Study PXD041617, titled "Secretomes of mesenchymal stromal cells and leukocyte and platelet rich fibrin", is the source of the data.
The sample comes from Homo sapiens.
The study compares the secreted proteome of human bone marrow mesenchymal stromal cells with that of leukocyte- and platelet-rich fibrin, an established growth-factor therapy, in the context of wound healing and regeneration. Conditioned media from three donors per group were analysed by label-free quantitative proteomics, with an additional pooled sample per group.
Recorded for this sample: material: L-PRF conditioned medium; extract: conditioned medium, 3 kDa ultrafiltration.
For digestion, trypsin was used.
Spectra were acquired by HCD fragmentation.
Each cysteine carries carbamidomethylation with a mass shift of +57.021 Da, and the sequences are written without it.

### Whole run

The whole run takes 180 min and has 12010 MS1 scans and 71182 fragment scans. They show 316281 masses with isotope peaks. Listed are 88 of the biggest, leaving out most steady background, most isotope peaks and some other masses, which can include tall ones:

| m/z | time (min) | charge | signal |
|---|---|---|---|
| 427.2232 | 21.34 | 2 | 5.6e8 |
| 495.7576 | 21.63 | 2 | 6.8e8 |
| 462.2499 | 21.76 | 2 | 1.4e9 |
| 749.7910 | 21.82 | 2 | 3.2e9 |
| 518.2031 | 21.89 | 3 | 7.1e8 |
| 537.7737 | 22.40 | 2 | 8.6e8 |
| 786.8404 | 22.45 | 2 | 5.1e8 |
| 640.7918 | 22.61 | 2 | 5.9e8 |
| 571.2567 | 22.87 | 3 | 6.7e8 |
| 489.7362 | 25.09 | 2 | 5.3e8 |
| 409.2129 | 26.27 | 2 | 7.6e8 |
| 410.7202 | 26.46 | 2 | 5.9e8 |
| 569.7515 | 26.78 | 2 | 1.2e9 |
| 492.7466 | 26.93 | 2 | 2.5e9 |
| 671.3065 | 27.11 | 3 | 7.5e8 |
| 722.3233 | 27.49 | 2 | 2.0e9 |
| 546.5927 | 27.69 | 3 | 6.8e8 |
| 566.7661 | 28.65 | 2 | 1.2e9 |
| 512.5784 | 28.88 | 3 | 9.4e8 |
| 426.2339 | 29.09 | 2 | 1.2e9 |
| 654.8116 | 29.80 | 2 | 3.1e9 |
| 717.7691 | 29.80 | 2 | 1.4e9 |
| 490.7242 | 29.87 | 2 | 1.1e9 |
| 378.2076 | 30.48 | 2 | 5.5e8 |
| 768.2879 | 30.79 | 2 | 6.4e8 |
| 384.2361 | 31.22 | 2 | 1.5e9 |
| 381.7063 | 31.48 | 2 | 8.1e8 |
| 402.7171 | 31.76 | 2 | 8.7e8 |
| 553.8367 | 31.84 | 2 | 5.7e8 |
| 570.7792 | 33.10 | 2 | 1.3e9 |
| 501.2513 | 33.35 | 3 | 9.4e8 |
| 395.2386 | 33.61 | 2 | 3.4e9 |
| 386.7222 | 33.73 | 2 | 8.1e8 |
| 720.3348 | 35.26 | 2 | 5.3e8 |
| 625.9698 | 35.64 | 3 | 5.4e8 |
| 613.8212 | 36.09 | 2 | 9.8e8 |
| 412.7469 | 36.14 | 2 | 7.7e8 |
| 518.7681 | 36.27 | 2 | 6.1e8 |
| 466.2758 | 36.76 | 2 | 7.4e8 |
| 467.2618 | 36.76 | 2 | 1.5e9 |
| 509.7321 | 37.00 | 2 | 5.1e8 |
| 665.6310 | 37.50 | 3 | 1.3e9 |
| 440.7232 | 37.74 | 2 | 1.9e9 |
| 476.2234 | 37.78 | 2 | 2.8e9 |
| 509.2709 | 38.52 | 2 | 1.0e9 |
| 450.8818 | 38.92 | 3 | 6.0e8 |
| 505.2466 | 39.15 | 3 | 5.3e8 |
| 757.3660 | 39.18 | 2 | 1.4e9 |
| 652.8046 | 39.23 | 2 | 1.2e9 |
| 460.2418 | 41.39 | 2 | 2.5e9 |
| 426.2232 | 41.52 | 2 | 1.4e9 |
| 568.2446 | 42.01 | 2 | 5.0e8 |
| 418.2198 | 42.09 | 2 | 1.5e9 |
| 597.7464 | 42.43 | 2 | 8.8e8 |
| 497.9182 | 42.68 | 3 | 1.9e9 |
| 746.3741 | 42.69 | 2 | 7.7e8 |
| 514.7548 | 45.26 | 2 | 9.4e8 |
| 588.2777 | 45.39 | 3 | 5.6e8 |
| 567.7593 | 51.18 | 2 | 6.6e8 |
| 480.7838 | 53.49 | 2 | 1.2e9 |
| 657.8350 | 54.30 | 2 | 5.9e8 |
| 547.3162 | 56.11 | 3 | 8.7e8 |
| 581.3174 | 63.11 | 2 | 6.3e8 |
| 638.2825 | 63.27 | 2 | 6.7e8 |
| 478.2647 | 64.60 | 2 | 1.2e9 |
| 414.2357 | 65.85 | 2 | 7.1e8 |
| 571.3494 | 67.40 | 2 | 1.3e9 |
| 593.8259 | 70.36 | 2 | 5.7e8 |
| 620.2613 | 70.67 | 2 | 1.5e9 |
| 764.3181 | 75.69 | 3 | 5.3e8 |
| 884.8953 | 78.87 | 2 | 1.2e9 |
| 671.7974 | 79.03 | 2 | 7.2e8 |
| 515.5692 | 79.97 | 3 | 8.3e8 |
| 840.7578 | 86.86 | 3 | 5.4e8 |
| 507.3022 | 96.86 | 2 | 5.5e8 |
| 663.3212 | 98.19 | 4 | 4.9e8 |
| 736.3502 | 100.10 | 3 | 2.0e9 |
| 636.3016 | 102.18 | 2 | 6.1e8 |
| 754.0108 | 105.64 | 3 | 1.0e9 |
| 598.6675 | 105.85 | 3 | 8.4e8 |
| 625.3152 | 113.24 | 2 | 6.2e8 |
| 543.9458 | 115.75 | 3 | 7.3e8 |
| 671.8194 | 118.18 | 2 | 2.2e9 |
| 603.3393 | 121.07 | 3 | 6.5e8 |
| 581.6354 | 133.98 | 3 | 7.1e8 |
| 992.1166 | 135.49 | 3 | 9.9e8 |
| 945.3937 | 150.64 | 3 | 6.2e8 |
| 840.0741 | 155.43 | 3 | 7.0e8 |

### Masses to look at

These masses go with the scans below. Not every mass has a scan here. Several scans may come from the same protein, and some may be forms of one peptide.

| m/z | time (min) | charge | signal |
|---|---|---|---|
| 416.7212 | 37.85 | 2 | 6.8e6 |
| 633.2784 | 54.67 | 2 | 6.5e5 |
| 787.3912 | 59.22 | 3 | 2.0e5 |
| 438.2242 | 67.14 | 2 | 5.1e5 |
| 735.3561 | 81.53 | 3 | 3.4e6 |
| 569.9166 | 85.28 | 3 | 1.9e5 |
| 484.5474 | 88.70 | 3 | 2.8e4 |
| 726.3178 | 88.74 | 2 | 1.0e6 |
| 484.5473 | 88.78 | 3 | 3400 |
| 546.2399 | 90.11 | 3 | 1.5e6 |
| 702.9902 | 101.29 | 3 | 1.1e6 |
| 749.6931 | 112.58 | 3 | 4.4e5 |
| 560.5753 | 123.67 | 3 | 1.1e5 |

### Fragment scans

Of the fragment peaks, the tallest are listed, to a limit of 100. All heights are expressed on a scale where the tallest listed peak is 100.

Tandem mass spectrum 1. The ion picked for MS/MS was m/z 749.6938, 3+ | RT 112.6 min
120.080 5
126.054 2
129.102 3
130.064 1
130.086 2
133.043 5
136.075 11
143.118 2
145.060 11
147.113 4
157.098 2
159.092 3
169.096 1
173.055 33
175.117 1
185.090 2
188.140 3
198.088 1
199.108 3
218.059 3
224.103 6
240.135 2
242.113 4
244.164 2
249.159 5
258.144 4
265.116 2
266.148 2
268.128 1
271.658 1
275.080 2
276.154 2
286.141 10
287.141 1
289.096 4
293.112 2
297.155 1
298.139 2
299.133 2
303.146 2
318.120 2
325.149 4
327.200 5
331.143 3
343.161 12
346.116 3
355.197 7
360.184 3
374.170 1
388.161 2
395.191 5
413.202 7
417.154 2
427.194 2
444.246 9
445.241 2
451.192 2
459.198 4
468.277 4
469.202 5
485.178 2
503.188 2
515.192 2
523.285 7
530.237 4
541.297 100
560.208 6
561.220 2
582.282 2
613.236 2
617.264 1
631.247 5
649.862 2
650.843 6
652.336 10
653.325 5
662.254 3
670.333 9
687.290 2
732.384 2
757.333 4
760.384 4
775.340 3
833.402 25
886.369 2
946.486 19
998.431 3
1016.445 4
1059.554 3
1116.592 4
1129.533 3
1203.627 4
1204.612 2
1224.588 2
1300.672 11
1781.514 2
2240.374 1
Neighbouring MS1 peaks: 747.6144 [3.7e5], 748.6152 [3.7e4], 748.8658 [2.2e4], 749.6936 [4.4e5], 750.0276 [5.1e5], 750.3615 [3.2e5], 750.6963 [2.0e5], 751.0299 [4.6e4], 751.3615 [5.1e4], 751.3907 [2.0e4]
Peptide candidates:
* (carb)-ELGCGAASGTPSGILYEPPAEK (confidence 90%)
Source protein: CD5 antigen-like (CD5L, O43866)
Assigned peaks: 129.102 [y1-H2O] | 130.086 [y1-NH3] | 133.043 [immonium C(cam)] | 136.075 [immonium Y] | 145.060 [a1] | 147.113 [y1] | 157.098 [int. PS-CO] | 169.096 [int. PA] | 173.055 [b1] | 185.090 [int. PS] | 199.108 [int. TP] | 218.059 [int. GC] | 224.103 [int. PSG-H2O] | 242.113 [int. PSG] | 258.144 [a2] | 265.116 [int. YE-CO] | 266.148 [int. PPA] | 268.128 [b2-H2O] | 275.080 [int. GCG] | 276.154 [y2] | 286.141 [b2] | 289.096 [int. CGA] | 293.112 [int. YE] | 298.139 [int. PAE] | 325.149 [b3-H2O] | 331.143 [int. LGC] | 343.161 [b3] | 346.116 [int. GCGA] | 355.197 [int. PSGI] | 388.161 [int. LGCG] | 395.191 [int. EPPA] | 444.246 [y4] | 468.277 [int. PSGIL] | 485.178 [b4-H2O] | 503.188 [b4] | 523.285 [y5-H2O] | 541.297 [y5] | 560.208 [b5] | 613.236 [b6-H2O] | 631.247 [b6] | 650.843 [y12 2+] | 652.336 [y6-H2O] | 653.325 [y6-NH3] | 670.333 [y6] | 833.402 [y7] | 946.486 [y8] | 1059.554 [y9] | 1116.592 [y10] | 1203.627 [y11] | 1300.672 [y12]

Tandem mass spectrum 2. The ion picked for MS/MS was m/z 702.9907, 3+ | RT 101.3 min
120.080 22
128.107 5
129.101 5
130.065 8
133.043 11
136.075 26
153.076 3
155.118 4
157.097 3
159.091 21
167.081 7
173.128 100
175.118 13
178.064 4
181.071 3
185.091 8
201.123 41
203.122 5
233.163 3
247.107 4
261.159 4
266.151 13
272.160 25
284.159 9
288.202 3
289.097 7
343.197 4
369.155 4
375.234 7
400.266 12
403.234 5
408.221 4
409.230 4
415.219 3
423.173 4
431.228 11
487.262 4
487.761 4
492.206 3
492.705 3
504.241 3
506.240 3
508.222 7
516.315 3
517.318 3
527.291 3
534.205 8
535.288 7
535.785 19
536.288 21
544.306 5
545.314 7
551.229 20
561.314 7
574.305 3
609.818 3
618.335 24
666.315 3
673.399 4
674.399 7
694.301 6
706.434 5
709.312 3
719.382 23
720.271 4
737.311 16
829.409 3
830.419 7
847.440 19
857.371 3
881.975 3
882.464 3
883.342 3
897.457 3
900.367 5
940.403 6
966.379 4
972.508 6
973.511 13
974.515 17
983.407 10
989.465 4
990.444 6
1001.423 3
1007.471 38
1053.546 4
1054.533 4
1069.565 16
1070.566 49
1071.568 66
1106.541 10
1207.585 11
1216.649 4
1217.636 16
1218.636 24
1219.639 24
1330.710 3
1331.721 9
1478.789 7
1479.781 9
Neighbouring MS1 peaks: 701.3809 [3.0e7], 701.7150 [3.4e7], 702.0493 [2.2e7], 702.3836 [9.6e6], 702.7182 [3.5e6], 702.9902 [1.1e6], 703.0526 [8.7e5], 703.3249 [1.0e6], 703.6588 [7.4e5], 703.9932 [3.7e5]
Peptide candidates:
* (carb)-HQNQWYTVCQTGWSLR (confidence 90%)
Source protein: CD5 antigen-like (CD5L, O43866)
Assigned peaks: 133.043 [immonium C(cam)] | 136.075 [immonium Y] | 153.076 [a1] | 159.091 [immonium W] | 175.118 [y1] | 181.071 [b1] | 288.202 [y2] | 369.155 [b5 2+] | 375.234 [y3] | 415.219 [y7-H2O 2+] | 423.173 [b3] | 492.206 [b7-H2O 2+] | 492.705 [b7-NH3 2+] | 504.241 [y8 2+] | 534.205 [b4-NH3] | 551.229 [b4] | 561.314 [y4] | 618.335 [y5] | 709.312 [a5] | 719.382 [y6] | 737.311 [b5] | 830.419 [y7-NH3] | 847.440 [y7] | 883.342 [b6-NH3] | 900.367 [b6] | 983.407 [b7-H2O] | 989.465 [y8-H2O] | 990.444 [y8-NH3] | 1001.423 [b7] | 1007.471 [y8] | 1106.541 [y9] | 1207.585 [y10]

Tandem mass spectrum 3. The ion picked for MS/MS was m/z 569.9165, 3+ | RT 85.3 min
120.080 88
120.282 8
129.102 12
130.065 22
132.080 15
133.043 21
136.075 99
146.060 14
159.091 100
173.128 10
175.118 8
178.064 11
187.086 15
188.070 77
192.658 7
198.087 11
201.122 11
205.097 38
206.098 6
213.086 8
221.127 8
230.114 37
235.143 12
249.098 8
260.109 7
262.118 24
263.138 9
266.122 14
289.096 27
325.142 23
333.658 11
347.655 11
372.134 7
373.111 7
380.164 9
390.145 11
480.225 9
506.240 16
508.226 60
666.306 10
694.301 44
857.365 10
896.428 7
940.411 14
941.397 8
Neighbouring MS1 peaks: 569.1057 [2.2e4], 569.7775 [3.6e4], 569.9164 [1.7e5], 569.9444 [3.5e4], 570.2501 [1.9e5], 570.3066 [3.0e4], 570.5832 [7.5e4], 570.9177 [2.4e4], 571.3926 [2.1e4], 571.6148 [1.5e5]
Peptide candidates:
* HQNQWYTVCQTGW (confidence 99%)
Source protein: CD5 antigen-like (CD5L, O43866)
Assigned peaks: 133.043 [immonium C(cam)] | 136.075 [immonium Y] | 159.091 [immonium W] | 173.128 [int. TV-CO] | 187.086 [y1-H2O] | 201.122 [int. TV] | 205.097 [y1] | 206.098 [y1 iso1] | 230.114 [int. QT] | 249.098 [b2-NH3] | 262.118 [y2] | 266.122 [b2] | 289.096 [int. CQ] | 347.655 [b5 2+] | 372.134 [int. CQT-H2O] | 380.164 [b3] | 390.145 [int. CQT] | 508.226 [b4] | 666.306 [a5] | 694.301 [b5] | 857.365 [b6] | 940.411 [b7-H2O] | 941.397 [b7-NH3]

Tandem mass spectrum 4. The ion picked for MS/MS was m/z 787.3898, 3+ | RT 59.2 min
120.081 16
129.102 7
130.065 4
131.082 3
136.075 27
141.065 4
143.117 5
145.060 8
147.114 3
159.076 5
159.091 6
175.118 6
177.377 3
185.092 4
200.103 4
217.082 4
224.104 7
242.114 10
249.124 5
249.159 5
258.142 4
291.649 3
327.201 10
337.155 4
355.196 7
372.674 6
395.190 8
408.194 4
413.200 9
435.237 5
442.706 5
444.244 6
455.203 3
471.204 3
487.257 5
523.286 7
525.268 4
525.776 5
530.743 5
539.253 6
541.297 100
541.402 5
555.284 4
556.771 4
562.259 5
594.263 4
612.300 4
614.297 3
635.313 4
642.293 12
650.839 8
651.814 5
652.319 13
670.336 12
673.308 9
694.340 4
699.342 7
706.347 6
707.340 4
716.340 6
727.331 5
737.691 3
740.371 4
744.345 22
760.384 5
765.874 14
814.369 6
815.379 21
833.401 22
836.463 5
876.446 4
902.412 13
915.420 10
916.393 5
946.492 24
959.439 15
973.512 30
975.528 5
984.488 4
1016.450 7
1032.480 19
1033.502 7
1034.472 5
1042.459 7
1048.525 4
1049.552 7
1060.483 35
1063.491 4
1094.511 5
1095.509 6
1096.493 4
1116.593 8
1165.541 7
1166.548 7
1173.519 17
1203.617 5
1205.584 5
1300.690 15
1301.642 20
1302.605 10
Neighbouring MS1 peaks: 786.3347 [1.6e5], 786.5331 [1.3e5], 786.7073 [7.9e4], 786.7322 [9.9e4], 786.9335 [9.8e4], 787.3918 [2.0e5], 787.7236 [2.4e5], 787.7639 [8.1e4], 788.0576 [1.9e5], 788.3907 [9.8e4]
Relative to scan 1, this peptide measures about 113.09 Da heavier. Shared peaks include that scan's y5, y6, y7, y8, y10, y11, y12 and y12 2+. Moved by the same mass: scan 1's b5 to 673.308 (b6 here), b6 to 744.345 (b7 here).
Peptide candidates:
* RELGCGAASGTPSGILYEPPAEK (confidence 99%)
Source protein: CD5 antigen-like (CD5L, O43866)
Assigned peaks: 129.102 [y1-H2O] | 131.082 [int. AS-CO] | 136.075 [immonium Y] | 141.065 [int. AS-H2O] | 145.060 [int. SG] | 147.114 [y1] | 159.076 [int. AS] | 185.092 [int. PS] | 200.103 [int. GAA] | 224.104 [int. PSG-H2O] | 242.114 [int. PSG] | 258.142 [y2-H2O] | 337.155 [b6 2+] | 355.196 [int. PSGI] | 372.674 [b7 2+] | 395.190 [int. EPPA] | 408.194 [b8 2+] | 442.706 [b9-H2O 2+] | 444.244 [y4] | 523.286 [y5-H2O] | 530.743 [b11 2+] | 541.297 [y5] | 642.293 [b14-H2O 2+] | 650.839 [y12 2+] | 652.319 [y6-H2O] | 670.336 [y6] | 673.308 [b6] | 744.345 [b7] | 815.379 [b8] | 833.401 [y7] | 902.412 [b9] | 946.492 [y8] | 959.439 [b10] | 1032.480 [a11] | 1042.459 [b11-H2O] | 1060.483 [b11] | 1116.593 [y10] | 1203.617 [y11] | 1300.690 [y12]

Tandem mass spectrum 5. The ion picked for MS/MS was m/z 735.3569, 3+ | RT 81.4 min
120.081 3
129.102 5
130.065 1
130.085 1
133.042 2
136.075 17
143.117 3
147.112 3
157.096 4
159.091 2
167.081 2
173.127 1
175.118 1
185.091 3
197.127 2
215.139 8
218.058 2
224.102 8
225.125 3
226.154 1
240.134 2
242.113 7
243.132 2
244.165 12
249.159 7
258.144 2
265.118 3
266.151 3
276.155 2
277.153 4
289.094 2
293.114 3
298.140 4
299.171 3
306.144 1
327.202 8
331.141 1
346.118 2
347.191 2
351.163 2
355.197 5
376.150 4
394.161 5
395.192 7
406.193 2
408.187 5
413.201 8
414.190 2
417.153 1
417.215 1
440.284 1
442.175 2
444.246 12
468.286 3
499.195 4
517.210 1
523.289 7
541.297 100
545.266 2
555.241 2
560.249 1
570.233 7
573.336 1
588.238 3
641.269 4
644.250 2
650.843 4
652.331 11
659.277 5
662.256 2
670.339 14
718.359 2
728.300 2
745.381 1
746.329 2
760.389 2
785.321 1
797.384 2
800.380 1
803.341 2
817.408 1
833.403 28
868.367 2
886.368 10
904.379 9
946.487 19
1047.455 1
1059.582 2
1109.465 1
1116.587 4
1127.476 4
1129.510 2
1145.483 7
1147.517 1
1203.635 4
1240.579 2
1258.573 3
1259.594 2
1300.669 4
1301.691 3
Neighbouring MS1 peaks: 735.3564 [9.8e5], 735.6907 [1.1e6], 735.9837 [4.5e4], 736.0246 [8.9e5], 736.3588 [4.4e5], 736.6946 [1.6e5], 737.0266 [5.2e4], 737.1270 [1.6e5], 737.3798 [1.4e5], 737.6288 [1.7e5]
Relative to scan 1, this peptide measures about 43.01 Da lighter. Recurring here: scan 1's y5, y6, y7, y8, y10, y11, y12 and y12 2+. Moved by the same mass: that scan's b2 to 243.132, b5 to 517.210, b6 to 588.238.
Peptide candidates:
* ELGCGAASGTPSGILYEPPAEK (confidence 99%)
Source protein: CD5 antigen-like (CD5L, O43866)
Assigned peaks: 129.102 [y1-H2O] | 130.085 [y1-NH3] | 133.042 [immonium C(cam)] | 136.075 [immonium Y] | 147.112 [y1] | 157.096 [int. PS-CO] | 167.081 [int. PS-H2O] | 185.091 [int. PS] | 215.139 [a2] | 218.058 [int. GC] | 224.102 [int. PSG-H2O] | 225.125 [b2-H2O] | 242.113 [int. PSG] | 243.132 [b2] | 249.159 [int. LY-CO] | 258.144 [y2-H2O] | 265.118 [int. YE-CO] | 266.151 [int. PPA] | 276.155 [y2] | 277.153 [int. LY] | 289.094 [int. CGA] | 293.114 [int. YE] | 298.140 [int. PAE] | 331.141 [int. LGC] | 346.118 [int. GCGA] | 347.191 [y3] | 355.197 [int. PSGI] | 395.192 [int. EPPA] | 442.175 [b4-H2O] | 444.246 [y4] | 499.195 [b5-H2O] | 517.210 [b5] | 523.289 [y5-H2O] | 541.297 [y5] | 560.249 [a6] | 570.233 [b6-H2O] | 588.238 [b6] | 641.269 [b7-H2O] | 650.843 [y12 2+] | 652.331 [y6-H2O] | 659.277 [b7] | 670.339 [y6] | 728.300 [b8-H2O] | 785.321 [b9-H2O] | 803.341 [b9] | 833.403 [y7] | 886.368 [b10-H2O] | 904.379 [b10] | 946.487 [y8] | 1059.582 [y9] | 1116.587 [y10] | 1127.476 [b13-H2O] | 1145.483 [b13] | 1203.635 [y11] | 1240.579 [b14-H2O] | 1258.573 [b14] | 1300.669 [y12]

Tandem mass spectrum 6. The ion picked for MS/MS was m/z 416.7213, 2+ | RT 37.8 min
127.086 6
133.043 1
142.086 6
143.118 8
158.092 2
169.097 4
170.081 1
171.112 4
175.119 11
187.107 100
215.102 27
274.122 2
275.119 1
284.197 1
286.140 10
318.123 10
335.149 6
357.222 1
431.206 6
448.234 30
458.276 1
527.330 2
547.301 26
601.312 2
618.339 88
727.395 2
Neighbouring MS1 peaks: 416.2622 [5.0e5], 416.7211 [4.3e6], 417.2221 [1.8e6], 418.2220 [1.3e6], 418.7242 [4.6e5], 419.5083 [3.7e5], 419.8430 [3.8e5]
Peptide candidates:
* DVAVLCR (confidence 99%)
Source protein: CD5 antigen-like (CD5L, O43866)
Assigned peaks: 133.043 [immonium C(cam)] | 143.118 [int. VA-CO] | 158.092 [y1-NH3] | 171.112 [int. VA] | 175.119 [y1] | 187.107 [a2] | 215.102 [b2] | 274.122 [int. LC] | 284.197 [int. AVL] | 286.140 [b3] | 318.123 [y2-NH3] | 335.149 [y2] | 431.206 [y3-NH3] | 448.234 [y3] | 547.301 [y4] | 601.312 [y5-NH3] | 618.339 [y5]

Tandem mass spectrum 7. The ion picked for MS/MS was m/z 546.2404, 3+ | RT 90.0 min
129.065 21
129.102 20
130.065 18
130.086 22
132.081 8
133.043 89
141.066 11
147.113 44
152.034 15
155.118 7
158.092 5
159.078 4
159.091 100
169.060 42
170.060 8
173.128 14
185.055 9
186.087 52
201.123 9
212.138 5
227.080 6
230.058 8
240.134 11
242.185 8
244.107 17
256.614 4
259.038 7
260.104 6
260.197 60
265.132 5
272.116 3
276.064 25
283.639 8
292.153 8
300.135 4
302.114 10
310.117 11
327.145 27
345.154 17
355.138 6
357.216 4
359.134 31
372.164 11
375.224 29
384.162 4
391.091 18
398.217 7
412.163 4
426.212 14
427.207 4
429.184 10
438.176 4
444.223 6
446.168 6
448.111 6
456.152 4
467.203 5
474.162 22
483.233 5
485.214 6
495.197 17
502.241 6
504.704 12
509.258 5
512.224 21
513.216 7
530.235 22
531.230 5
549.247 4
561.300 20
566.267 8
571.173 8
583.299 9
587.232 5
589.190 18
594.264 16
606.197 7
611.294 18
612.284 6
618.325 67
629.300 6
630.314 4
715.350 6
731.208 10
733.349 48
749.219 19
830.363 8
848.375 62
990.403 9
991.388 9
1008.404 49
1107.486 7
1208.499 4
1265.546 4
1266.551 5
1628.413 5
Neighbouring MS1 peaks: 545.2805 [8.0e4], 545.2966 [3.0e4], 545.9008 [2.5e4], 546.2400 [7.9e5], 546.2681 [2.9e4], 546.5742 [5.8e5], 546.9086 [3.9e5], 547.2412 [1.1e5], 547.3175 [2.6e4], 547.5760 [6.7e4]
Peptide candidates:
* GQWGTVCDDGWDIK (confidence 99%)
Source protein: CD5 antigen-like (CD5L, O43866)
Assigned peaks: 129.102 [y1-H2O] | 130.086 [y1-NH3] | 133.043 [immonium C(cam)] | 141.066 [int. GT-H2O] | 147.113 [y1] | 158.092 [a2] | 159.078 [int. GT] | 159.091 [immonium W] | 169.060 [b2-NH3] | 173.128 [int. TV-CO] | 186.087 [b2] | 201.123 [int. TV] | 242.185 [y2-H2O] | 244.107 [int. WG] | 260.104 [int. VC] | 260.197 [y2] | 276.064 [int. CD] | 302.114 [int. WD] | 327.145 [int. WGT-H2O] | 345.154 [int. WGT] | 355.138 [b3-NH3] | 357.216 [y3-H2O] | 359.134 [int. DGW] | 372.164 [b3] | 375.224 [y3] | 391.091 [int. CDD] | 412.163 [b4-NH3] | 429.184 [b4] | 444.223 [int. WGTV] | 448.111 [int. CDDG] | 474.162 [int. DDGW] | 502.241 [a5] | 504.704 [y8 2+] | 512.224 [b5-H2O] | 513.216 [b5-NH3] | 530.235 [b5] | 561.300 [y4] | 611.294 [b6-H2O] | 612.284 [b6-NH3] | 618.325 [y5] | 629.300 [b6] | 715.350 [y6-H2O] | 733.349 [y6] | 830.363 [y7-H2O] | 848.375 [y7] | 990.403 [y8-H2O] | 991.388 [y8-NH3] | 1008.404 [y8] | 1107.486 [y9] | 1265.546 [y11] | 1266.551 [y11 iso1]

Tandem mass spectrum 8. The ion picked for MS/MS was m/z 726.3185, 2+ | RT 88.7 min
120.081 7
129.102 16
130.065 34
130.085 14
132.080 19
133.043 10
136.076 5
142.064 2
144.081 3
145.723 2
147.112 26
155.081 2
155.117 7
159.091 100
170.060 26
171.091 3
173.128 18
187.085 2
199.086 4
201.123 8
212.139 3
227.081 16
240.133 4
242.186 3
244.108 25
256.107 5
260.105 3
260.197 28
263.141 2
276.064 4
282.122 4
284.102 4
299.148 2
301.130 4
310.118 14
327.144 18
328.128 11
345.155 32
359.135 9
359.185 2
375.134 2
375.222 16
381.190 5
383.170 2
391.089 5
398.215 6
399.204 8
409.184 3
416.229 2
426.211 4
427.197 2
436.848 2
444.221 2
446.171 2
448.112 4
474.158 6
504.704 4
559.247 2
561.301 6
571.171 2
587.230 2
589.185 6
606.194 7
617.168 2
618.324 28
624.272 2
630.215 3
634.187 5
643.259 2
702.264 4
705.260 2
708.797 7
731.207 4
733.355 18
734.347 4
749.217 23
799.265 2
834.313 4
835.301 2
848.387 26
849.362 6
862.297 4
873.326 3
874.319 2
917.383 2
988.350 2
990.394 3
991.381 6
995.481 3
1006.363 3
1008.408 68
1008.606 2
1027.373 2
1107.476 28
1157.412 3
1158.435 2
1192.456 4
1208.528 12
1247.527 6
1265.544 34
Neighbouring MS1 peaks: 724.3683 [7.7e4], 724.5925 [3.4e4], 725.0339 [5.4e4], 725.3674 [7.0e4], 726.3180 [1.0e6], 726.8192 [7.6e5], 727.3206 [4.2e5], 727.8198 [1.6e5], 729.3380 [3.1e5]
Against scan 7, the neutral mass is about 185.08 Da lighter. The peaks in common include that scan's y4, y5, y6, y7, y8, y8 2+, y9 and y11. Shifted by that mass: scan 7's b4 to 244.108 (b2 here), b5 to 345.155 (b3 here), b6 to 444.221 (b4 here).
Peptide candidates:
* WGTVCDDGWDIK (confidence 99%)
Source protein: CD5 antigen-like (CD5L, O43866)
Assigned peaks: 129.102 [y1-H2O] | 130.085 [y1-NH3] | 133.043 [immonium C(cam)] | 147.112 [y1] | 159.091 [immonium W] | 173.128 [int. TV-CO] | 201.123 [int. TV] | 242.186 [y2-H2O] | 244.108 [b2] | 260.105 [int. VC] | 260.197 [y2] | 276.064 [int. CD] | 327.144 [b3-H2O] | 345.155 [b3] | 359.135 [int. DGW] | 375.134 [int. VCD] | 375.222 [y3] | 391.089 [int. CDD] | 416.229 [a4] | 426.211 [b4-H2O] | 444.221 [b4] | 448.112 [int. CDDG] | 474.158 [int. DDGW] | 504.704 [y8 2+] | 561.301 [y4] | 618.324 [y5] | 624.272 [y11-H2O 2+] | 733.355 [y6] | 834.313 [b7] | 848.387 [y7] | 873.326 [b8-H2O] | 990.394 [y8-H2O] | 991.381 [y8-NH3] | 1008.408 [y8] | 1107.476 [y9] | 1208.528 [y10] | 1247.527 [y11-H2O] | 1265.544 [y11]

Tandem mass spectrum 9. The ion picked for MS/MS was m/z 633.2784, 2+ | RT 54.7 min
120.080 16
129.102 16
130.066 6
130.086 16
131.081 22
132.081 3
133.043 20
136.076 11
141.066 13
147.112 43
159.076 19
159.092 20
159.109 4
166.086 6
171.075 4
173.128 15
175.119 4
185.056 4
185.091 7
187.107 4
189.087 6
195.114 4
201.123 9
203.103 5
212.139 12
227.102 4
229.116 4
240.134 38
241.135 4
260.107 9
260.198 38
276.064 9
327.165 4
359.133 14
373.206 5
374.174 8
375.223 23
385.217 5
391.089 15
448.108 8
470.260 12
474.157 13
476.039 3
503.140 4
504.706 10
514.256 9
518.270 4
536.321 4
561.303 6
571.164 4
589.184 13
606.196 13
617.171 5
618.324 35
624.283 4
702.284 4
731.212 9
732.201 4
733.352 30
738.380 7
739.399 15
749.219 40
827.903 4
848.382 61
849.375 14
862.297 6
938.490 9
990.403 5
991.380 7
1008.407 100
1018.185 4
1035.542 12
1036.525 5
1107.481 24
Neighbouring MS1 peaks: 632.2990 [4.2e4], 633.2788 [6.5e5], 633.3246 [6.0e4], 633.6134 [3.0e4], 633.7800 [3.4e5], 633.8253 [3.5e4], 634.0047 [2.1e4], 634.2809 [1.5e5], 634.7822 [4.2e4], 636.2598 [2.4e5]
Compared with scan 8, this peptide measures about 186.08 Da lighter. The peaks in common include scan 8's y3, y4, y5, y6, y7, y8, y8 2+ and y9. Shifted by that mass: scan 8's b3 to 159.076 (b2 here).
Peptide candidates:
* GTVCDDGWDIK (confidence 99%)
Source protein: CD5 antigen-like (CD5L, O43866)
Assigned peaks: 129.102 [y1-H2O] | 130.086 [y1-NH3] | 131.081 [a2] | 133.043 [immonium C(cam)] | 141.066 [b2-H2O] | 147.112 [y1] | 159.076 [b2] | 159.092 [immonium W] | 173.128 [int. TV-CO] | 201.123 [int. TV] | 229.116 [int. DI] | 240.134 [b3-H2O] | 260.107 [int. VC] | 260.198 [y2] | 276.064 [int. CD] | 359.133 [int. DGW] | 375.223 [y3] | 391.089 [int. CDD] | 504.706 [y8 2+] | 561.303 [y4] | 618.324 [y5] | 733.352 [y6] | 848.382 [y7] | 990.403 [y8-H2O] | 991.380 [y8-NH3] | 1008.407 [y8] | 1107.481 [y9]

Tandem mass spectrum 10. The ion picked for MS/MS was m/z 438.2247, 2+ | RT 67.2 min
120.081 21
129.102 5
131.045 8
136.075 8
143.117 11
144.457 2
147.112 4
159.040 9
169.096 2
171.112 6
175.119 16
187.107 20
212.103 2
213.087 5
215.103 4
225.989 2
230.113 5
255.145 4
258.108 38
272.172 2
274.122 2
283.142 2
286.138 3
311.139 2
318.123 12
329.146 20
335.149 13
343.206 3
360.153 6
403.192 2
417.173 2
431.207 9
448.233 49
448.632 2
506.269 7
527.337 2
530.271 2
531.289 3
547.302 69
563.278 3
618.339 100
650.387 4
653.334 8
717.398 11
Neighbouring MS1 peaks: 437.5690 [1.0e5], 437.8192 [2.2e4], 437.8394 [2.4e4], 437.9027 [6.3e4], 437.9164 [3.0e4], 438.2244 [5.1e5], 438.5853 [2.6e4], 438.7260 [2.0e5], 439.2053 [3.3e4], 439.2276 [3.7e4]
Against scan 6, this peptide measures about 43.01 Da heavier. Recurring here: scan 6's y1, y2, y3, y4 and y5. Moved by the same mass: scan 6's b2 to 258.108, b3 to 329.146.
Peptide candidates:
* (carb)-DVAVLCR (confidence 90%)
Source protein: CD5 antigen-like (CD5L, O43866)
Assigned peaks: 131.045 [a1] | 143.117 [int. VA-CO] | 159.040 [b1] | 171.112 [int. VA] | 175.119 [y1] | 230.113 [a2] | 258.108 [b2] | 274.122 [int. LC] | 318.123 [y2-NH3] | 329.146 [b3] | 335.149 [y2] | 431.207 [y3-NH3] | 448.233 [y3] | 530.271 [y4-NH3] | 547.302 [y4] | 618.339 [y5]

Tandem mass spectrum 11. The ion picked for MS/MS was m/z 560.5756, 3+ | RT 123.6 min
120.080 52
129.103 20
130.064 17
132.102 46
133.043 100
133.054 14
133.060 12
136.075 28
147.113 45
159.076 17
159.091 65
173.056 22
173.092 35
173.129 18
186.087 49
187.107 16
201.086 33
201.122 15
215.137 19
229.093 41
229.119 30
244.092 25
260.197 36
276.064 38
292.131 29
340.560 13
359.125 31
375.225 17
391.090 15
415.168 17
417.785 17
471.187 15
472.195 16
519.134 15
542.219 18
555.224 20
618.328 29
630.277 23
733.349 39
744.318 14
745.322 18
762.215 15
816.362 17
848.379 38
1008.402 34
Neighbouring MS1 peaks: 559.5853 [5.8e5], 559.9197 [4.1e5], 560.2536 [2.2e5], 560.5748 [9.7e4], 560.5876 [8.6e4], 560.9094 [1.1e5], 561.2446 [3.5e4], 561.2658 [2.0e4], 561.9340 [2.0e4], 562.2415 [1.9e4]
Against scan 7, this peptide measures about 43.01 Da heavier. The peaks in common include scan 7's y1, y2, y3, y5, y6, y7 and y8. Moved by the same mass: that scan's b2 to 229.093, b3 to 415.168, b4 to 472.195.
Peptide candidates:
* (carb)-GQWGTVCDDGWDIK (confidence 85%)
Source protein: CD5 antigen-like (CD5L, O43866)
Assigned peaks: 129.103 [y1-H2O] | 133.043 [immonium C(cam)] | 147.113 [y1] | 159.091 [immonium W] | 229.093 [b2] | 260.197 [y2] | 375.225 [y3] | 391.090 [int. CDD] | 415.168 [b3] | 472.195 [b4] | 555.224 [b5-H2O] | 618.328 [y5] | 733.349 [y6] | 848.379 [y7] | 1008.402 [y8]

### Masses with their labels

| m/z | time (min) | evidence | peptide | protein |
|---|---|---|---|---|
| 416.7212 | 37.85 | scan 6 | DVAVLCR | CD5L |
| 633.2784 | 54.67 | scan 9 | GTVCDDGWDIK | CD5L |
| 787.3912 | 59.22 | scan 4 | RELGCGAASGTPSGILYEPPAEK | CD5L |
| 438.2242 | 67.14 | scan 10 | (carb)-DVAVLCR | CD5L |
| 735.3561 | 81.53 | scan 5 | ELGCGAASGTPSGILYEPPAEK | CD5L |
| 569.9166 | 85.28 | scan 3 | HQNQWYTVCQTGW | CD5L |
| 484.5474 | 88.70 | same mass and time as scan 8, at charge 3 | WGTVCDDGWDIK | CD5L |
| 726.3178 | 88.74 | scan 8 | WGTVCDDGWDIK | CD5L |
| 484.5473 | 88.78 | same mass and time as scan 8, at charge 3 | WGTVCDDGWDIK | CD5L |
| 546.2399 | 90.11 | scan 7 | GQWGTVCDDGWDIK | CD5L |
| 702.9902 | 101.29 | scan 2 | (carb)-HQNQWYTVCQTGWSLR | CD5L |
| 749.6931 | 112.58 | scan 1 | (carb)-ELGCGAASGTPSGILYEPPAEK | CD5L |
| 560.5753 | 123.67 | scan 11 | (carb)-GQWGTVCDDGWDIK | CD5L |

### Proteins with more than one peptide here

- Scans 1, 2, 3, 4, 5, 6, 7, 8, 9, 10 and 11: 8 peptides of CD5 antigen-like (CD5L, O43866). These scans cover residues 43-85 and 155-170 of its 347 residues.